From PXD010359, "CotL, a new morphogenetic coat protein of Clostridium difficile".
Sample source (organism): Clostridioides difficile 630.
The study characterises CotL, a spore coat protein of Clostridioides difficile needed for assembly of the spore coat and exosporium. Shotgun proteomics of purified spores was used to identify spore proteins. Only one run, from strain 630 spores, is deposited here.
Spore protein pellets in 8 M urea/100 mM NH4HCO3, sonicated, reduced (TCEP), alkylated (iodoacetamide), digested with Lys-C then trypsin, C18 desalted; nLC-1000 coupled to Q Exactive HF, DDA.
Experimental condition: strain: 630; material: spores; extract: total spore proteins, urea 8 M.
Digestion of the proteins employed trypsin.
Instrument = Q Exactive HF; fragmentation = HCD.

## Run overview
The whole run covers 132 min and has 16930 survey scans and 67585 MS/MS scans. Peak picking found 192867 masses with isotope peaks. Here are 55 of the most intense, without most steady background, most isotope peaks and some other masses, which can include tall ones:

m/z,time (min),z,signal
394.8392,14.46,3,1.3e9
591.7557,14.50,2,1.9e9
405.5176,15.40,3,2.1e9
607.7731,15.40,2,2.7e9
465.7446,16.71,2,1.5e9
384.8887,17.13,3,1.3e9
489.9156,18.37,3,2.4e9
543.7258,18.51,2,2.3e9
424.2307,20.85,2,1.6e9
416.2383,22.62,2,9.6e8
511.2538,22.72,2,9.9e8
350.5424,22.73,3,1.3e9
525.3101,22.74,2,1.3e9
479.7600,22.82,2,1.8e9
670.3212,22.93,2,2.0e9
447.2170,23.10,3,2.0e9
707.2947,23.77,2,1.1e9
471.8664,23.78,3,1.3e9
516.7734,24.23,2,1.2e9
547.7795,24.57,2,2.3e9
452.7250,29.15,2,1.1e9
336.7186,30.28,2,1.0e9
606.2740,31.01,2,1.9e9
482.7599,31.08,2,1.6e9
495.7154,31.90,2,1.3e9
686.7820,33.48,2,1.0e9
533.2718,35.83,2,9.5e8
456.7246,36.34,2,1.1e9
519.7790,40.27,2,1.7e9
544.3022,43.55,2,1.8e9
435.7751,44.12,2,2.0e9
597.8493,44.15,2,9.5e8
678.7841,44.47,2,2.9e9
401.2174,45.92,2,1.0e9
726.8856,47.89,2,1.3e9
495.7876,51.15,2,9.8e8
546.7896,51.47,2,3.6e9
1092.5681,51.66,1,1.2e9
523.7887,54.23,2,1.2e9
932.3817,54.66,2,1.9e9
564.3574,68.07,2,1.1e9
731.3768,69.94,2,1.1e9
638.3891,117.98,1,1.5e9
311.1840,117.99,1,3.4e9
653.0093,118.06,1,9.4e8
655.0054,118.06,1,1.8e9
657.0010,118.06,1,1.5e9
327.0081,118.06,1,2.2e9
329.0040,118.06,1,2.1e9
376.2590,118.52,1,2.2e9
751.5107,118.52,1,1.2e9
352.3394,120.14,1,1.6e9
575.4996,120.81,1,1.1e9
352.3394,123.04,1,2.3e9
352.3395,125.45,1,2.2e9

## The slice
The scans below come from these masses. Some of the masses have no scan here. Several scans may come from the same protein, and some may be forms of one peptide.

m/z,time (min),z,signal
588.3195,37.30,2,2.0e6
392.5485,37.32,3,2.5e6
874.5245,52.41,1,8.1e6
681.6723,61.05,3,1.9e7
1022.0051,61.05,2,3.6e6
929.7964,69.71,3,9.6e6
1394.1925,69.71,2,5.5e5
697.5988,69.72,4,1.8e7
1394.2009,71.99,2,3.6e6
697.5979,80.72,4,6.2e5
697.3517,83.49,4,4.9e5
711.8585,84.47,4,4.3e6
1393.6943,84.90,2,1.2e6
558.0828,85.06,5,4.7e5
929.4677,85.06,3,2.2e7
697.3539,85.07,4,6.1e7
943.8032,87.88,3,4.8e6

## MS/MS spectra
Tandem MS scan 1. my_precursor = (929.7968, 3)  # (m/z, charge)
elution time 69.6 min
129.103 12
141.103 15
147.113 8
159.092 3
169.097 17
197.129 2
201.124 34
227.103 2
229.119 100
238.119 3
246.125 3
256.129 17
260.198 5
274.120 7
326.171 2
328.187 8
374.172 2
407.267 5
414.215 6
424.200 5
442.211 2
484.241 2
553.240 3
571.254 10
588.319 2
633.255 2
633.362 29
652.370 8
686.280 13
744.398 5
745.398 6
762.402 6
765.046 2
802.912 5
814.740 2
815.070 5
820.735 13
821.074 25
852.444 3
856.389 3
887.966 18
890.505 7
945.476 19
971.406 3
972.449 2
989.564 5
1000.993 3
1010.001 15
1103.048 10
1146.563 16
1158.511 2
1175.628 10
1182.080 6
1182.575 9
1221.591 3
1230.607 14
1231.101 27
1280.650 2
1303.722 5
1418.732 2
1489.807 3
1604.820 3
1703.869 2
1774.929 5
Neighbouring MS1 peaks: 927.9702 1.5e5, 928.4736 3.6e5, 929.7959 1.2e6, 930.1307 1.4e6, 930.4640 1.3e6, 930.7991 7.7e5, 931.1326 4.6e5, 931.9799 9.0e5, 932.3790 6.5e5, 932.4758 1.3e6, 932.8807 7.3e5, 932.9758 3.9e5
Peak identities:
| m/z | ion |
|---|---|
| 147.113 | y1 +K |
| 260.198 | y2 +I |
| 407.267 | y3 +F |
| 633.362 | y5 +PE |
| 762.402 | y6 +E |
| 890.505 | y7 +K |
| 989.564 | y8 +V |
| 1175.628 | y10 +GE |
| 588.319 | y10++ |
| 1303.722 | y11 +K |
| 652.370 | y11++ |
| 1418.732 | y12 +D |
| 1489.807 | y13 +A |
| 745.398 | y13++ |
| 1604.820 | y14 +D |
| 802.912 | y14++ |
| 1703.869 | y15 +V |
| 852.444 | y15++ |
| 1774.929 | y16 +A |
| 887.966 | y16++ |
| 945.476 | y17++ +N[Deamidated] |
| 1010.001 | y18++ +E |
| 1103.048 | y19++ +W |
| 1146.563 | y20++ +S |
| 1182.080 | y21++ +A |
| 1230.607 | y22++ +P |
| 820.735 | y22+++ |
| 229.119 | b2 +VE |
| 328.187 | b3 +V |
| 129.103 | y1-H2O |
| 744.398 | y6-H2O |
| 1000.993 | y18-H2O++ |
| 1221.591 | y22-H2O++ |
| 201.124 | a2 |
| 141.103 | internal-PA-CO |
| 169.097 | internal-PA |
| 197.129 | internal-VP |
| 227.103 | internal-EP |
| 238.119 | internal-PAS-H2O |
| 246.125 | internal-SW-CO |
| 256.129 | internal-PAS |
| 274.120 | internal-SW |
| 326.171 | internal-EVP |
| 374.172 | internal-PEF |
| 442.211 | internal-PASW |
| 484.241 | internal-KEPE |
| 571.254 | internal-PASWE |
| 686.280 | internal-PASWEN[Deamidated] |
| 159.092 | Imm-W |
| 821.074 | y22+++ M+1 |
| 1182.575 | y21++ M+1 |
| 1231.101 | y22++ M+1 |
Sequence: VEVPASWEN[Deamidated]AVDADKGEVKEPEFIK 0.99
Source protein: Pyruvate:ferredoxin oxidoreductase (pfo, Q183B6)

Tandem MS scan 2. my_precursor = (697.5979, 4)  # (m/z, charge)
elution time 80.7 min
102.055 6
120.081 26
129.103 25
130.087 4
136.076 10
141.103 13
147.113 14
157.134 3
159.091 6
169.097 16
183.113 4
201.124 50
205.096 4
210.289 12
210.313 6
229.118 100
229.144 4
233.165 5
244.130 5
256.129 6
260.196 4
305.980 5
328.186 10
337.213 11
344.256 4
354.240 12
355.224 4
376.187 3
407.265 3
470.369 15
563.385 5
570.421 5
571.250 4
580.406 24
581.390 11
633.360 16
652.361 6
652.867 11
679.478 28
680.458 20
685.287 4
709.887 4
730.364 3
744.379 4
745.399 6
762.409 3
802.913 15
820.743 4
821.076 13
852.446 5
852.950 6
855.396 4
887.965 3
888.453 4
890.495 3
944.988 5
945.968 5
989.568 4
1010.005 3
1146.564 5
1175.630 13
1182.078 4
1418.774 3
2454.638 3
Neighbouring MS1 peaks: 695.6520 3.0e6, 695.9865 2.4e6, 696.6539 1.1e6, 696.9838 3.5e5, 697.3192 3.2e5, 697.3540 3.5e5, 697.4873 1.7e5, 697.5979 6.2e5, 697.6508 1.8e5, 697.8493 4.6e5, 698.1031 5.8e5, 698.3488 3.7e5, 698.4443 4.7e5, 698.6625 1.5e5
Same neutral mass as scan 1, at another charge, but 11 min later. Recurring here: that scan's y13++, y14++, y15++, y16++, y18++, y20++, y21++ and y22+++.
Peak identities:
| m/z | ion |
|---|---|
| 147.113 | y1 +K |
| 260.196 | y2 +I |
| 407.265 | y3 +F |
| 633.360 | y5 +PE |
| 762.409 | y6 +E |
| 890.495 | y7 +K |
| 989.568 | y8 +V |
| 1175.630 | y10 +GE |
| 652.361 | y11++ +K |
| 709.887 | y12++ +D |
| 745.399 | y13++ +A |
| 802.913 | y14++ +D |
| 852.446 | y15++ +V |
| 887.965 | y16++ +A |
| 1010.005 | y18++ +EN[Deamidated] |
| 1146.564 | y20++ +SW |
| 1182.078 | y21++ +A |
| 820.743 | y22+++ +P |
| 229.118 | b2 +VE |
| 328.186 | b3 +V |
| 129.103 | y1-H2O |
| 130.087 | y1-NH3 |
| 201.124 | a2 |
| 141.103 | internal-PA-CO |
| 169.097 | internal-PA |
| 244.130 | internal-DK |
| 256.129 | internal-PAS |
| 571.250 | internal-PASWE |
| 102.055 | Imm-E |
| 120.081 | Imm-F |
| 159.091 | Imm-W |
| 852.950 | y15++ M+1 |
Sequence: VEVPASWEN[Deamidated]AVDADKGEVKEPEFIK 0.60 or something else 0.40
Source protein: Pyruvate:ferredoxin oxidoreductase (pfo, Q183B6), if the peptide is right

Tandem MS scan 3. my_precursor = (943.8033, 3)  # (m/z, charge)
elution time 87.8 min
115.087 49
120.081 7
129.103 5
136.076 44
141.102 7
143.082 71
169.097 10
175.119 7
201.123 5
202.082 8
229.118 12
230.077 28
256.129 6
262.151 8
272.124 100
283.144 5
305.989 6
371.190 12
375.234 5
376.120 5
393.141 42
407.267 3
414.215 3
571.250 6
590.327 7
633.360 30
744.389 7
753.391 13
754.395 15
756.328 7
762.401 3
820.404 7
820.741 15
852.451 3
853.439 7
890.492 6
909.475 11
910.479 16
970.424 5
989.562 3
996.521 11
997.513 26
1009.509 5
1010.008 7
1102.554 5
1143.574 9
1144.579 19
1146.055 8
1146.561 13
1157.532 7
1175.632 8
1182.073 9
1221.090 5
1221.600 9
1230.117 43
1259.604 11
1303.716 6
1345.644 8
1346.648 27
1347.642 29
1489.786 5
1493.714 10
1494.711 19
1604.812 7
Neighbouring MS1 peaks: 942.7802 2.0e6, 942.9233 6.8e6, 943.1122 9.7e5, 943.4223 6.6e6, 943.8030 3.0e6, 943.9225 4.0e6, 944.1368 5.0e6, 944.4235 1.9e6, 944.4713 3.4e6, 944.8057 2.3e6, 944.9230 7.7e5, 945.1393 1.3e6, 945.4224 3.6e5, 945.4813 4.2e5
Compared with scan 1, the neutral mass is about 42.02 Da heavier. Shared peaks include scan 1's y6, y7, y8, y10, y11, y13, y14 and y15++.
Peak identities:
| m/z | ion |
|---|---|
| 407.267 | y3 +FIK |
| 633.360 | y5 +PE |
| 762.401 | y6 +E |
| 890.492 | y7 +K |
| 989.562 | y8 +V |
| 1175.632 | y10 +GE |
| 1303.716 | y11 +K |
| 1489.786 | y13 +AD |
| 1604.812 | y14 +D |
| 852.451 | y15++ +V |
| 1009.509 | y18++ +ENA |
| 1102.554 | y19++ +W |
| 1146.055 | y20++ +S |
| 1230.117 | y22++ +PA |
| 820.404 | y22+++ |
| 143.082 | b1 +[Carbamyl]-V |
| 272.124 | b2 +E |
| 371.190 | b3 +V |
| 129.103 | y1-H2O |
| 744.389 | y6-H2O |
| 1221.090 | y22-H2O++ |
| 1221.600 | y22-NH3++ |
| 115.087 | a1 |
| 141.102 | internal-PA-CO |
| 169.097 | internal-PA |
| 201.123 | internal-EV-CO |
| 229.118 | internal-EV |
| 256.129 | internal-PAS |
| 571.250 | internal-PASWE |
| 120.081 | Imm-F |
| 820.741 | y22+++ M+1 |
| 1010.008 | y18++ M+1 |
| 1146.561 | y20++ M+1 |
Sequence: [Carbamyl]-VEVPASWENAVDADKGEVKEPEFIK 0.80 or something else 0.20
Source protein: Pyruvate:ferredoxin oxidoreductase (pfo, Q183B6), if the peptide is right

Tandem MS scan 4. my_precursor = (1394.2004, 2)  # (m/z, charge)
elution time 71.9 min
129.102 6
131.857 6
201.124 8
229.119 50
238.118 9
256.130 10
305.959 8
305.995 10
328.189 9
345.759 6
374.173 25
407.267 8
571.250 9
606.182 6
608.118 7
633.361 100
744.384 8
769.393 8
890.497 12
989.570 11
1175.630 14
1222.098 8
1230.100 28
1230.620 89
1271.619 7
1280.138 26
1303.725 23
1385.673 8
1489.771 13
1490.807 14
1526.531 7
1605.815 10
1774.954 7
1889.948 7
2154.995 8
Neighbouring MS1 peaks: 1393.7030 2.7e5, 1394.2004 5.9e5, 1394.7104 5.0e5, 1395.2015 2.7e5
The same neutral mass as scan 1, in a different charge state, but 2 min later. Recurring here: scan 1's y3, y5, y7, y8, y10, y11, y16 and y22++.
Peak identities:
| m/z | ion |
|---|---|
| 407.267 | y3 +FIK |
| 633.361 | y5 +PE |
| 890.497 | y7 +KE |
| 989.570 | y8 +V |
| 1175.630 | y10 +GE |
| 1303.725 | y11 +K |
| 1489.771 | y13 +AD |
| 1774.954 | y16 +AVD |
| 1889.948 | y17 +N[Deamidated] |
| 1230.620 | y22++ |
| 1280.138 | y23++ +V |
| 229.119 | b2 +VE |
| 328.189 | b3 +V |
| 769.393 | b7 |
| 2154.995 | b20 |
| 129.102 | y1-H2O |
| 744.384 | y6-H2O |
| 1222.098 | y22-NH3++ |
| 1271.619 | y23-NH3++ |
| 201.124 | a2 |
| 1385.673 | precursor-NH3++ |
| 238.118 | internal-PAS-H2O |
| 256.130 | internal-PAS |
| 374.173 | internal-PEF |
| 571.250 | internal-PASWE |
Sequence: VEVPASWEN[Deamidated]AVDADKGEVKEPEFIK 0.60 or VEVPASWENAVDADKGEVKEPEFIK isolated at M+1 0.30
Source protein: Pyruvate:ferredoxin oxidoreductase (pfo, Q183B6)

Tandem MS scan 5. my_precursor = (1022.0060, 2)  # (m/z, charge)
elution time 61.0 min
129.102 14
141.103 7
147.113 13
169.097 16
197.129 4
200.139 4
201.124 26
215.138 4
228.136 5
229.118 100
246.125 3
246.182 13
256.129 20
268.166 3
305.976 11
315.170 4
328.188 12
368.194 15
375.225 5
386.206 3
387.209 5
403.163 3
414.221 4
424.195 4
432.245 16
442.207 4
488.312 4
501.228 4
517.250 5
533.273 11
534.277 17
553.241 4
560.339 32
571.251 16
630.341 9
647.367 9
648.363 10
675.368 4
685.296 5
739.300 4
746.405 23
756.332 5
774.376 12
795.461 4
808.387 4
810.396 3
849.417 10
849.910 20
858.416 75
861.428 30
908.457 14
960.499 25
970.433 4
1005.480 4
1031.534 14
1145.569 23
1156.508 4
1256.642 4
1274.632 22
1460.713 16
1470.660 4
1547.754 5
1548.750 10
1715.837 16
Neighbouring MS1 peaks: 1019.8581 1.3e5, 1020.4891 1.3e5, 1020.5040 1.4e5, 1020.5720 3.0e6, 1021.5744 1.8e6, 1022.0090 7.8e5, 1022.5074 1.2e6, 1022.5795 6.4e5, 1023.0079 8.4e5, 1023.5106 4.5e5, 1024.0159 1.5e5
Compared with scan 1, this peptide measures about 744.37 Da lighter. The peaks in common include that scan's b2, b3 and y1. Moved by the same mass, divided by the ion's charge: that scan's y20++ to 774.376 (y14++ here), y22++ to 858.416 (y16++ here).
Peak identities:
| m/z | ion |
|---|---|
| 147.113 | y1 +K |
| 246.182 | y2 +V |
| 375.225 | y3 +E |
| 432.245 | y4 +G |
| 560.339 | y5 +K |
| 675.368 | y6 +D |
| 746.405 | y7 +A |
| 861.428 | y8 +D |
| 960.499 | y9 +V |
| 1031.534 | y10 +A |
| 1145.569 | y11 +N |
| 1274.632 | y12 +E |
| 1460.713 | y13 +W |
| 1547.754 | y14 +S |
| 774.376 | y14++ |
| 1715.837 | y16 +PA |
| 858.416 | y16++ |
| 229.118 | b2 +VE |
| 328.188 | b3 +V |
| 129.102 | y1-H2O |
| 849.417 | y16-H2O++ |
| 849.910 | y16-NH3++ |
| 201.124 | a2 |
| 141.103 | internal-PA-CO |
| 169.097 | internal-PA |
| 197.129 | internal-VP |
| 256.129 | internal-PAS |
| 268.166 | internal-VPA |
| 403.163 | internal-SWE |
| 442.207 | internal-PASW |
| 571.251 | internal-PASWE |
| 685.296 | internal-PASWEN |
Sequence: VEVPASWENAVDADKGEVK 0.99
Source protein: Pyruvate:ferredoxin oxidoreductase (pfo, Q183B6)

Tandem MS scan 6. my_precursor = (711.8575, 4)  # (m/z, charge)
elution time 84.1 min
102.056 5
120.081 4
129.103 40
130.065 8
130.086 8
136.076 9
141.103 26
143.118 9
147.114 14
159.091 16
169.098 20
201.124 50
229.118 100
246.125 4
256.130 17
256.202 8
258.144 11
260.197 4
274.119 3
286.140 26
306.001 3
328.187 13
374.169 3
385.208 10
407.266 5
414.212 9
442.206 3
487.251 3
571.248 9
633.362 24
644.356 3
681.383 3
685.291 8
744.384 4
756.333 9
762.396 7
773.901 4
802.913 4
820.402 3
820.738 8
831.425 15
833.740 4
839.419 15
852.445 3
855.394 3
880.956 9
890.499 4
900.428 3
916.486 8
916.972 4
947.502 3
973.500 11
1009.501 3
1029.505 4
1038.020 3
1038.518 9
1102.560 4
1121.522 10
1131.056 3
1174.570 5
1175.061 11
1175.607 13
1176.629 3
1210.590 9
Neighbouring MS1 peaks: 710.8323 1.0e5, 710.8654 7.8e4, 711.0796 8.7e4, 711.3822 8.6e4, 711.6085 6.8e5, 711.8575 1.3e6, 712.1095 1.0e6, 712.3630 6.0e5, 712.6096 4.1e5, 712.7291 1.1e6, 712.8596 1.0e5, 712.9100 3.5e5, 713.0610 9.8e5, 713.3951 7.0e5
Peak identities: none made
Sequence: no reliable match

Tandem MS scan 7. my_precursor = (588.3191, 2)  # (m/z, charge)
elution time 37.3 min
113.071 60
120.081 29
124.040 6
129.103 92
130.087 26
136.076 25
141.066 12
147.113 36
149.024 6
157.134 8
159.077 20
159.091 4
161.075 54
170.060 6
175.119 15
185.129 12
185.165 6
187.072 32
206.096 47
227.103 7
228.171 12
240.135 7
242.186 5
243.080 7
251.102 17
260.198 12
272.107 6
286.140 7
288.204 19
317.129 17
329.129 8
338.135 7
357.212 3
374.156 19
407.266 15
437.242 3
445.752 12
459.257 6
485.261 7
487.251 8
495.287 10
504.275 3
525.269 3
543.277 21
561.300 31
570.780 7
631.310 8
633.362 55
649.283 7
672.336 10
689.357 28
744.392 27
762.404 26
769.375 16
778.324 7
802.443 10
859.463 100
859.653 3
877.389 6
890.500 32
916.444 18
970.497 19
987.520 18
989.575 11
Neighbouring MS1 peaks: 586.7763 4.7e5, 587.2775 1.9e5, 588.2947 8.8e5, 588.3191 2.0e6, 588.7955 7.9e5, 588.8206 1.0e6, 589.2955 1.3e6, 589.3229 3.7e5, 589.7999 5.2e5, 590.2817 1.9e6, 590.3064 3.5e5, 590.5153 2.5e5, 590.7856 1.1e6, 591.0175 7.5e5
Relative to scan 1, the neutral mass is about 1611.74 Da lighter. Shared peaks include scan 1's y1, y2, y3, y5, y6, y7 and y8.
Peak identities:
| m/z | ion |
|---|---|
| 147.113 | y1 +K |
| 260.198 | y2 +I |
| 407.266 | y3 +F |
| 633.362 | y5 +PE |
| 762.404 | y6 +E |
| 890.500 | y7 +K |
| 445.752 | y7++ |
| 989.575 | y8 +V |
| 495.287 | y8++ |
| 187.072 | b2 +GE |
| 286.140 | b3 +V |
| 543.277 | b5 +KE |
| 769.375 | b7 +PE |
| 916.444 | b8 +F |
| 129.103 | y1-H2O |
| 130.087 | y1-NH3 |
| 242.186 | y2-H2O |
| 744.392 | y6-H2O |
| 437.242 | y7-NH3++ |
| 525.269 | b5-H2O |
| 159.077 | a2 |
| 357.212 | internal-EVK |
| 120.081 | Imm-F |
Sequence: GEVKEPEFIK 0.99
Source protein: Pyruvate:ferredoxin oxidoreductase (pfo, Q183B6)

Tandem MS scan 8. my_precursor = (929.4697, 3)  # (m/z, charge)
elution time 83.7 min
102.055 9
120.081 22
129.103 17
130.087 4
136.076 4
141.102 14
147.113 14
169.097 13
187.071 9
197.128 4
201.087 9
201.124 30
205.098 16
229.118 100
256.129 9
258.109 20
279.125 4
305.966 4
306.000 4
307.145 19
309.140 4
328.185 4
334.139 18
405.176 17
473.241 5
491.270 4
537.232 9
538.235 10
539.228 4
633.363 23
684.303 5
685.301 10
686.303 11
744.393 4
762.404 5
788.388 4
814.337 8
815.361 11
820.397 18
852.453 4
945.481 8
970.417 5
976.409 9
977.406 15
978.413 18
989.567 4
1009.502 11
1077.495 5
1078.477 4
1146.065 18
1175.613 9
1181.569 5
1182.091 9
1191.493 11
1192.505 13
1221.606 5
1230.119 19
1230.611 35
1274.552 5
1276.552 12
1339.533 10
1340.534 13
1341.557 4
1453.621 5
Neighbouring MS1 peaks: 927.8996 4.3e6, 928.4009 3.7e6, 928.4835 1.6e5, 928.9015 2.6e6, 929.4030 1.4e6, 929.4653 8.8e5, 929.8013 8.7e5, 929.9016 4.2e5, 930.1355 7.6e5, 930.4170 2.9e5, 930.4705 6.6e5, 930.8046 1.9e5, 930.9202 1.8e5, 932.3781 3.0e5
Relative to scan 1, this peptide measures about 0.98 Da lighter. The peaks in common include that scan's b2, b3, y1, y5, y6, y8, y10 and y15++. Moved by the same mass, divided by the ion's charge: that scan's y18++ to 1009.502, y20++ to 1146.065, y21++ to 1181.569, y22++ to 1230.119.
Peak identities:
| m/z | ion |
|---|---|
| 147.113 | y1 +K |
| 633.363 | y5 |
| 762.404 | y6 +E |
| 989.567 | y8 +VK |
| 1175.613 | y10 +GE |
| 852.453 | y15++ |
| 1009.502 | y18++ +ENA |
| 1146.065 | y20++ +SW |
| 1181.569 | y21++ +A |
| 1230.119 | y22++ +P |
| 229.118 | b2 +VE |
| 328.185 | b3 +V |
| 129.103 | y1-H2O |
| 130.087 | y1-NH3 |
| 744.393 | y6-H2O |
| 1221.606 | y22-NH3++ |
| 201.124 | a2 |
| 256.129 | internal-PAS |
| 102.055 | Imm-E |
| 120.081 | Imm-F |
| 1230.611 | y22++ M+1 |
Sequence: VEVPASWENAVDADKGEVKEPEFIK 0.90
Source protein: Pyruvate:ferredoxin oxidoreductase (pfo, Q183B6)
Another precursor seems to contribute: FGEALM[Oxidation]DVYEFTEC[Carbamidomethyl]K, charge 2, m/z 927.90; its peaks: b2 205.098, y2 307.145, b3 334.139, b4 405.176, y4 537.232, y5 684.303, y7 976.409

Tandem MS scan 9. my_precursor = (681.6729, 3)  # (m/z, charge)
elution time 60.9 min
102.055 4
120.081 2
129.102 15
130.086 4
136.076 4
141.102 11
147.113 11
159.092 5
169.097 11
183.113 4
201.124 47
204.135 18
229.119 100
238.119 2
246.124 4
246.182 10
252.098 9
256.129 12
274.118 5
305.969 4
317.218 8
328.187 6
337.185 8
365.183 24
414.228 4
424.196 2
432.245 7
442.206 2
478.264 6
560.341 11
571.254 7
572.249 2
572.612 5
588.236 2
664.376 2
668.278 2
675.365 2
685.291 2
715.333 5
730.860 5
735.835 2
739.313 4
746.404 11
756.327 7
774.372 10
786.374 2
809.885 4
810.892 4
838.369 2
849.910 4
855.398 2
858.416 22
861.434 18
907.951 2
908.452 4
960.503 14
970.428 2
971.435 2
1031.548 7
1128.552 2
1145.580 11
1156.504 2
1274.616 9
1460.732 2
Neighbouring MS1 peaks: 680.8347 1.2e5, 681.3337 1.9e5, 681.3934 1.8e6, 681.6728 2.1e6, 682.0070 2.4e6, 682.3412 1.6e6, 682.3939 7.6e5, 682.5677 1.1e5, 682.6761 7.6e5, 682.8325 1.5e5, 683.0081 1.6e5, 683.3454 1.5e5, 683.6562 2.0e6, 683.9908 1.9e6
Same neutral mass as scan 5, at another charge and at about the same time. The peaks in common include that scan's y7, y8, y9, y10, y11, y12, y14++ and y16++.
Peak identities:
| m/z | ion |
|---|---|
| 147.113 | y1 +K |
| 246.182 | y2 +V |
| 432.245 | y4 +GE |
| 560.341 | y5 +K |
| 675.365 | y6 +D |
| 746.404 | y7 +A |
| 861.434 | y8 +D |
| 960.503 | y9 +V |
| 1031.548 | y10 +A |
| 1145.580 | y11 +N |
| 1274.616 | y12 +E |
| 730.860 | y13++ +W |
| 774.372 | y14++ +S |
| 809.885 | y15++ +A |
| 858.416 | y16++ +P |
| 572.612 | y16+++ |
| 907.951 | y17++ +V |
| 229.119 | b2 +VE |
| 328.187 | b3 +V |
| 129.102 | y1-H2O |
| 130.086 | y1-NH3 |
| 1128.552 | y11-NH3 |
| 849.910 | y16-NH3++ |
| 478.264 | b5-H2O |
| 201.124 | a2 |
| 141.102 | internal-PA-CO |
| 169.097 | internal-PA |
| 238.119 | internal-PAS-H2O |
| 246.124 | internal-SW-CO |
| 256.129 | internal-PAS |
| 274.118 | internal-SW |
| 442.206 | internal-PASW |
| 571.254 | internal-PASWE |
| 685.291 | internal-PASWEN |
| 102.055 | Imm-E |
| 159.092 | Imm-W |
Sequence: VEVPASWENAVDADKGEVK 0.99
Source protein: Pyruvate:ferredoxin oxidoreductase (pfo, Q183B6)

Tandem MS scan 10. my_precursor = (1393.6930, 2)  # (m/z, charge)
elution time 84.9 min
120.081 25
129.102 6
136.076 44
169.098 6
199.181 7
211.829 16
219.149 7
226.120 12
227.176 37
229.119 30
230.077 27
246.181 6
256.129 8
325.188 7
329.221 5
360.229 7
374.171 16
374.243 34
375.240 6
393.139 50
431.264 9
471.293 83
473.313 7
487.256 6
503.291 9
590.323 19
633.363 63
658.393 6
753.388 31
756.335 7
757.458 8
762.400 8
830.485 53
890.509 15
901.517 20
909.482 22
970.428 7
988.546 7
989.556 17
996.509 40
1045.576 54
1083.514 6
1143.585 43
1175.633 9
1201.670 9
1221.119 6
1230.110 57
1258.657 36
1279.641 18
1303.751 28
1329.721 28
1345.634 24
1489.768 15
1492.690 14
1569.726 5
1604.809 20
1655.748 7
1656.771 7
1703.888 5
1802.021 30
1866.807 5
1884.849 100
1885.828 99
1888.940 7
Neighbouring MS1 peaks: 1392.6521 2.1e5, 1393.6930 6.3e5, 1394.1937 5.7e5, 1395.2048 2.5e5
The same neutral mass as scan 8, in a different charge state. The peaks in common include that scan's b2, y5, y6, y8, y10 and y22++.
Peak identities:
| m/z | ion |
|---|---|
| 633.363 | y5 |
| 762.400 | y6 +E |
| 890.509 | y7 +K |
| 989.556 | y8 +V |
| 1175.633 | y10 +GE |
| 1303.751 | y11 +K |
| 1489.768 | y13 +AD |
| 1604.809 | y14 +D |
| 1703.888 | y15 +V |
| 1888.940 | y17 +NA |
| 1230.110 | y22++ |
| 1279.641 | y23++ +V |
| 229.119 | b2 +VE |
| 1083.514 | b10 |
| 129.102 | y1-H2O |
| 1221.119 | y22-H2O++ |
| 256.129 | internal-PAS |
| 374.171 | internal-PEF |
| 487.256 | internal-PEFI |
| 120.081 | Imm-F |
Sequence: VEVPASWENAVDADKGEVKEPEFIK 0.99
Source protein: Pyruvate:ferredoxin oxidoreductase (pfo, Q183B6)

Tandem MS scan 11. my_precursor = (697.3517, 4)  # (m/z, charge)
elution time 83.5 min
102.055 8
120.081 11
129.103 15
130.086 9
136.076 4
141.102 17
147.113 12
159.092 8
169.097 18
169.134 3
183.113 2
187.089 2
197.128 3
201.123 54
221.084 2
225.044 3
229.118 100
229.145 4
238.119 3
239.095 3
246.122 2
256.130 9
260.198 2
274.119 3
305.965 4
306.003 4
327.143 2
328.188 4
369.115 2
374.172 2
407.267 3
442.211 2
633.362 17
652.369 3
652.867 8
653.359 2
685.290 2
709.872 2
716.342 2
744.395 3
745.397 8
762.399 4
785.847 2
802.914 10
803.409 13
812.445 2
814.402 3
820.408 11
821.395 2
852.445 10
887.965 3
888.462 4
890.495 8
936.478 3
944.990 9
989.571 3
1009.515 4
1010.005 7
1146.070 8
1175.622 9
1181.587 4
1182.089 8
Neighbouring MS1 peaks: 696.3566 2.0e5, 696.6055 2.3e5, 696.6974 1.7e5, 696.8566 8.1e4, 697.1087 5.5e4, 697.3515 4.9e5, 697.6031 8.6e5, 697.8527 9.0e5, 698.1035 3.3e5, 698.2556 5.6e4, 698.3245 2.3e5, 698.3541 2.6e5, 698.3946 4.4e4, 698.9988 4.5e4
The same neutral mass as scan 10, at another charge. The peaks in common include that scan's b2, y5, y6, y7, y8 and y10.
Peak identities:
| m/z | ion |
|---|---|
| 147.113 | y1 +K |
| 260.198 | y2 +I |
| 407.267 | y3 +F |
| 633.362 | y5 +PE |
| 762.399 | y6 +E |
| 890.495 | y7 +K |
| 989.571 | y8 +V |
| 1175.622 | y10 +GE |
| 652.369 | y11++ +K |
| 709.872 | y12++ +D |
| 745.397 | y13++ +A |
| 802.914 | y14++ +D |
| 852.445 | y15++ +V |
| 887.965 | y16++ +A |
| 944.990 | y17++ +N |
| 1009.515 | y18++ +E |
| 1146.070 | y20++ +SW |
| 1181.587 | y21++ +A |
| 820.408 | y22+++ +P |
| 229.118 | b2 +VE |
| 328.188 | b3 +V |
| 129.103 | y1-H2O |
| 130.086 | y1-NH3 |
| 744.395 | y6-H2O |
| 936.478 | y17-NH3++ |
| 201.123 | a2 |
| 141.102 | internal-PA-CO |
| 169.097 | internal-PA |
| 169.134 | internal-VP-CO |
| 197.128 | internal-VP |
| 238.119 | internal-PAS-H2O |
| 246.122 | internal-SW-CO |
| 256.130 | internal-PAS |
| 274.119 | internal-SW |
| 374.172 | internal-PEF |
| 442.211 | internal-PASW |
| 685.290 | internal-PASWEN |
| 102.055 | Imm-E |
| 120.081 | Imm-F |
| 159.092 | Imm-W |
| 803.409 | y14++ M+1 |
| 888.462 | y16++ M+1 |
| 1182.089 | y21++ M+1 |
Sequence: VEVPASWENAVDADKGEVKEPEFIK 0.99
Source protein: Pyruvate:ferredoxin oxidoreductase (pfo, Q183B6)

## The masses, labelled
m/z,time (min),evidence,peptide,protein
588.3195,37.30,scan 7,GEVKEPEFIK,pfo
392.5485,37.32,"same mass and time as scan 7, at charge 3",GEVKEPEFIK,pfo
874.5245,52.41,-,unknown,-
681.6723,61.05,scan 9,VEVPASWENAVDADKGEVK,pfo
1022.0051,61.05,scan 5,VEVPASWENAVDADKGEVK,pfo
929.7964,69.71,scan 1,VEVPASWEN[Deamidated]AVDADKGEVKEPEFIK,pfo
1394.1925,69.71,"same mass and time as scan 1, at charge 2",VEVPASWEN[Deamidated]AVDADKGEVKEPEFIK,pfo
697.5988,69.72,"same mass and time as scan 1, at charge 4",VEVPASWEN[Deamidated]AVDADKGEVKEPEFIK,pfo
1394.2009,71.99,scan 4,VEVPASWEN[Deamidated]AVDADKGEVKEPEFIK (uncertain),pfo
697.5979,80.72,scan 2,VEVPASWEN[Deamidated]AVDADKGEVKEPEFIK (uncertain),"pfo, if the peptide is right"
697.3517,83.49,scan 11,VEVPASWENAVDADKGEVKEPEFIK,pfo
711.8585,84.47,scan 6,unknown,-
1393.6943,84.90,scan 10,VEVPASWENAVDADKGEVKEPEFIK,pfo
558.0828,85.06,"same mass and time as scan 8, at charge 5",VEVPASWENAVDADKGEVKEPEFIK,pfo
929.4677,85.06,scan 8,VEVPASWENAVDADKGEVKEPEFIK,pfo
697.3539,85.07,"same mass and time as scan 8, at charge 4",VEVPASWENAVDADKGEVKEPEFIK,pfo
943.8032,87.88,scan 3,[Carbamyl]-VEVPASWENAVDADKGEVKEPEFIK (uncertain),"pfo, if the peptide is right"

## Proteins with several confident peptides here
- Scans 1, 4, 5, 7, 8, 9, 10 and 11: 3 peptides of Pyruvate:ferredoxin oxidoreductase (pfo, Q183B6). These scans cover residues 614-638 of its 1179 residues. Scans 2 and 3 may belong here too.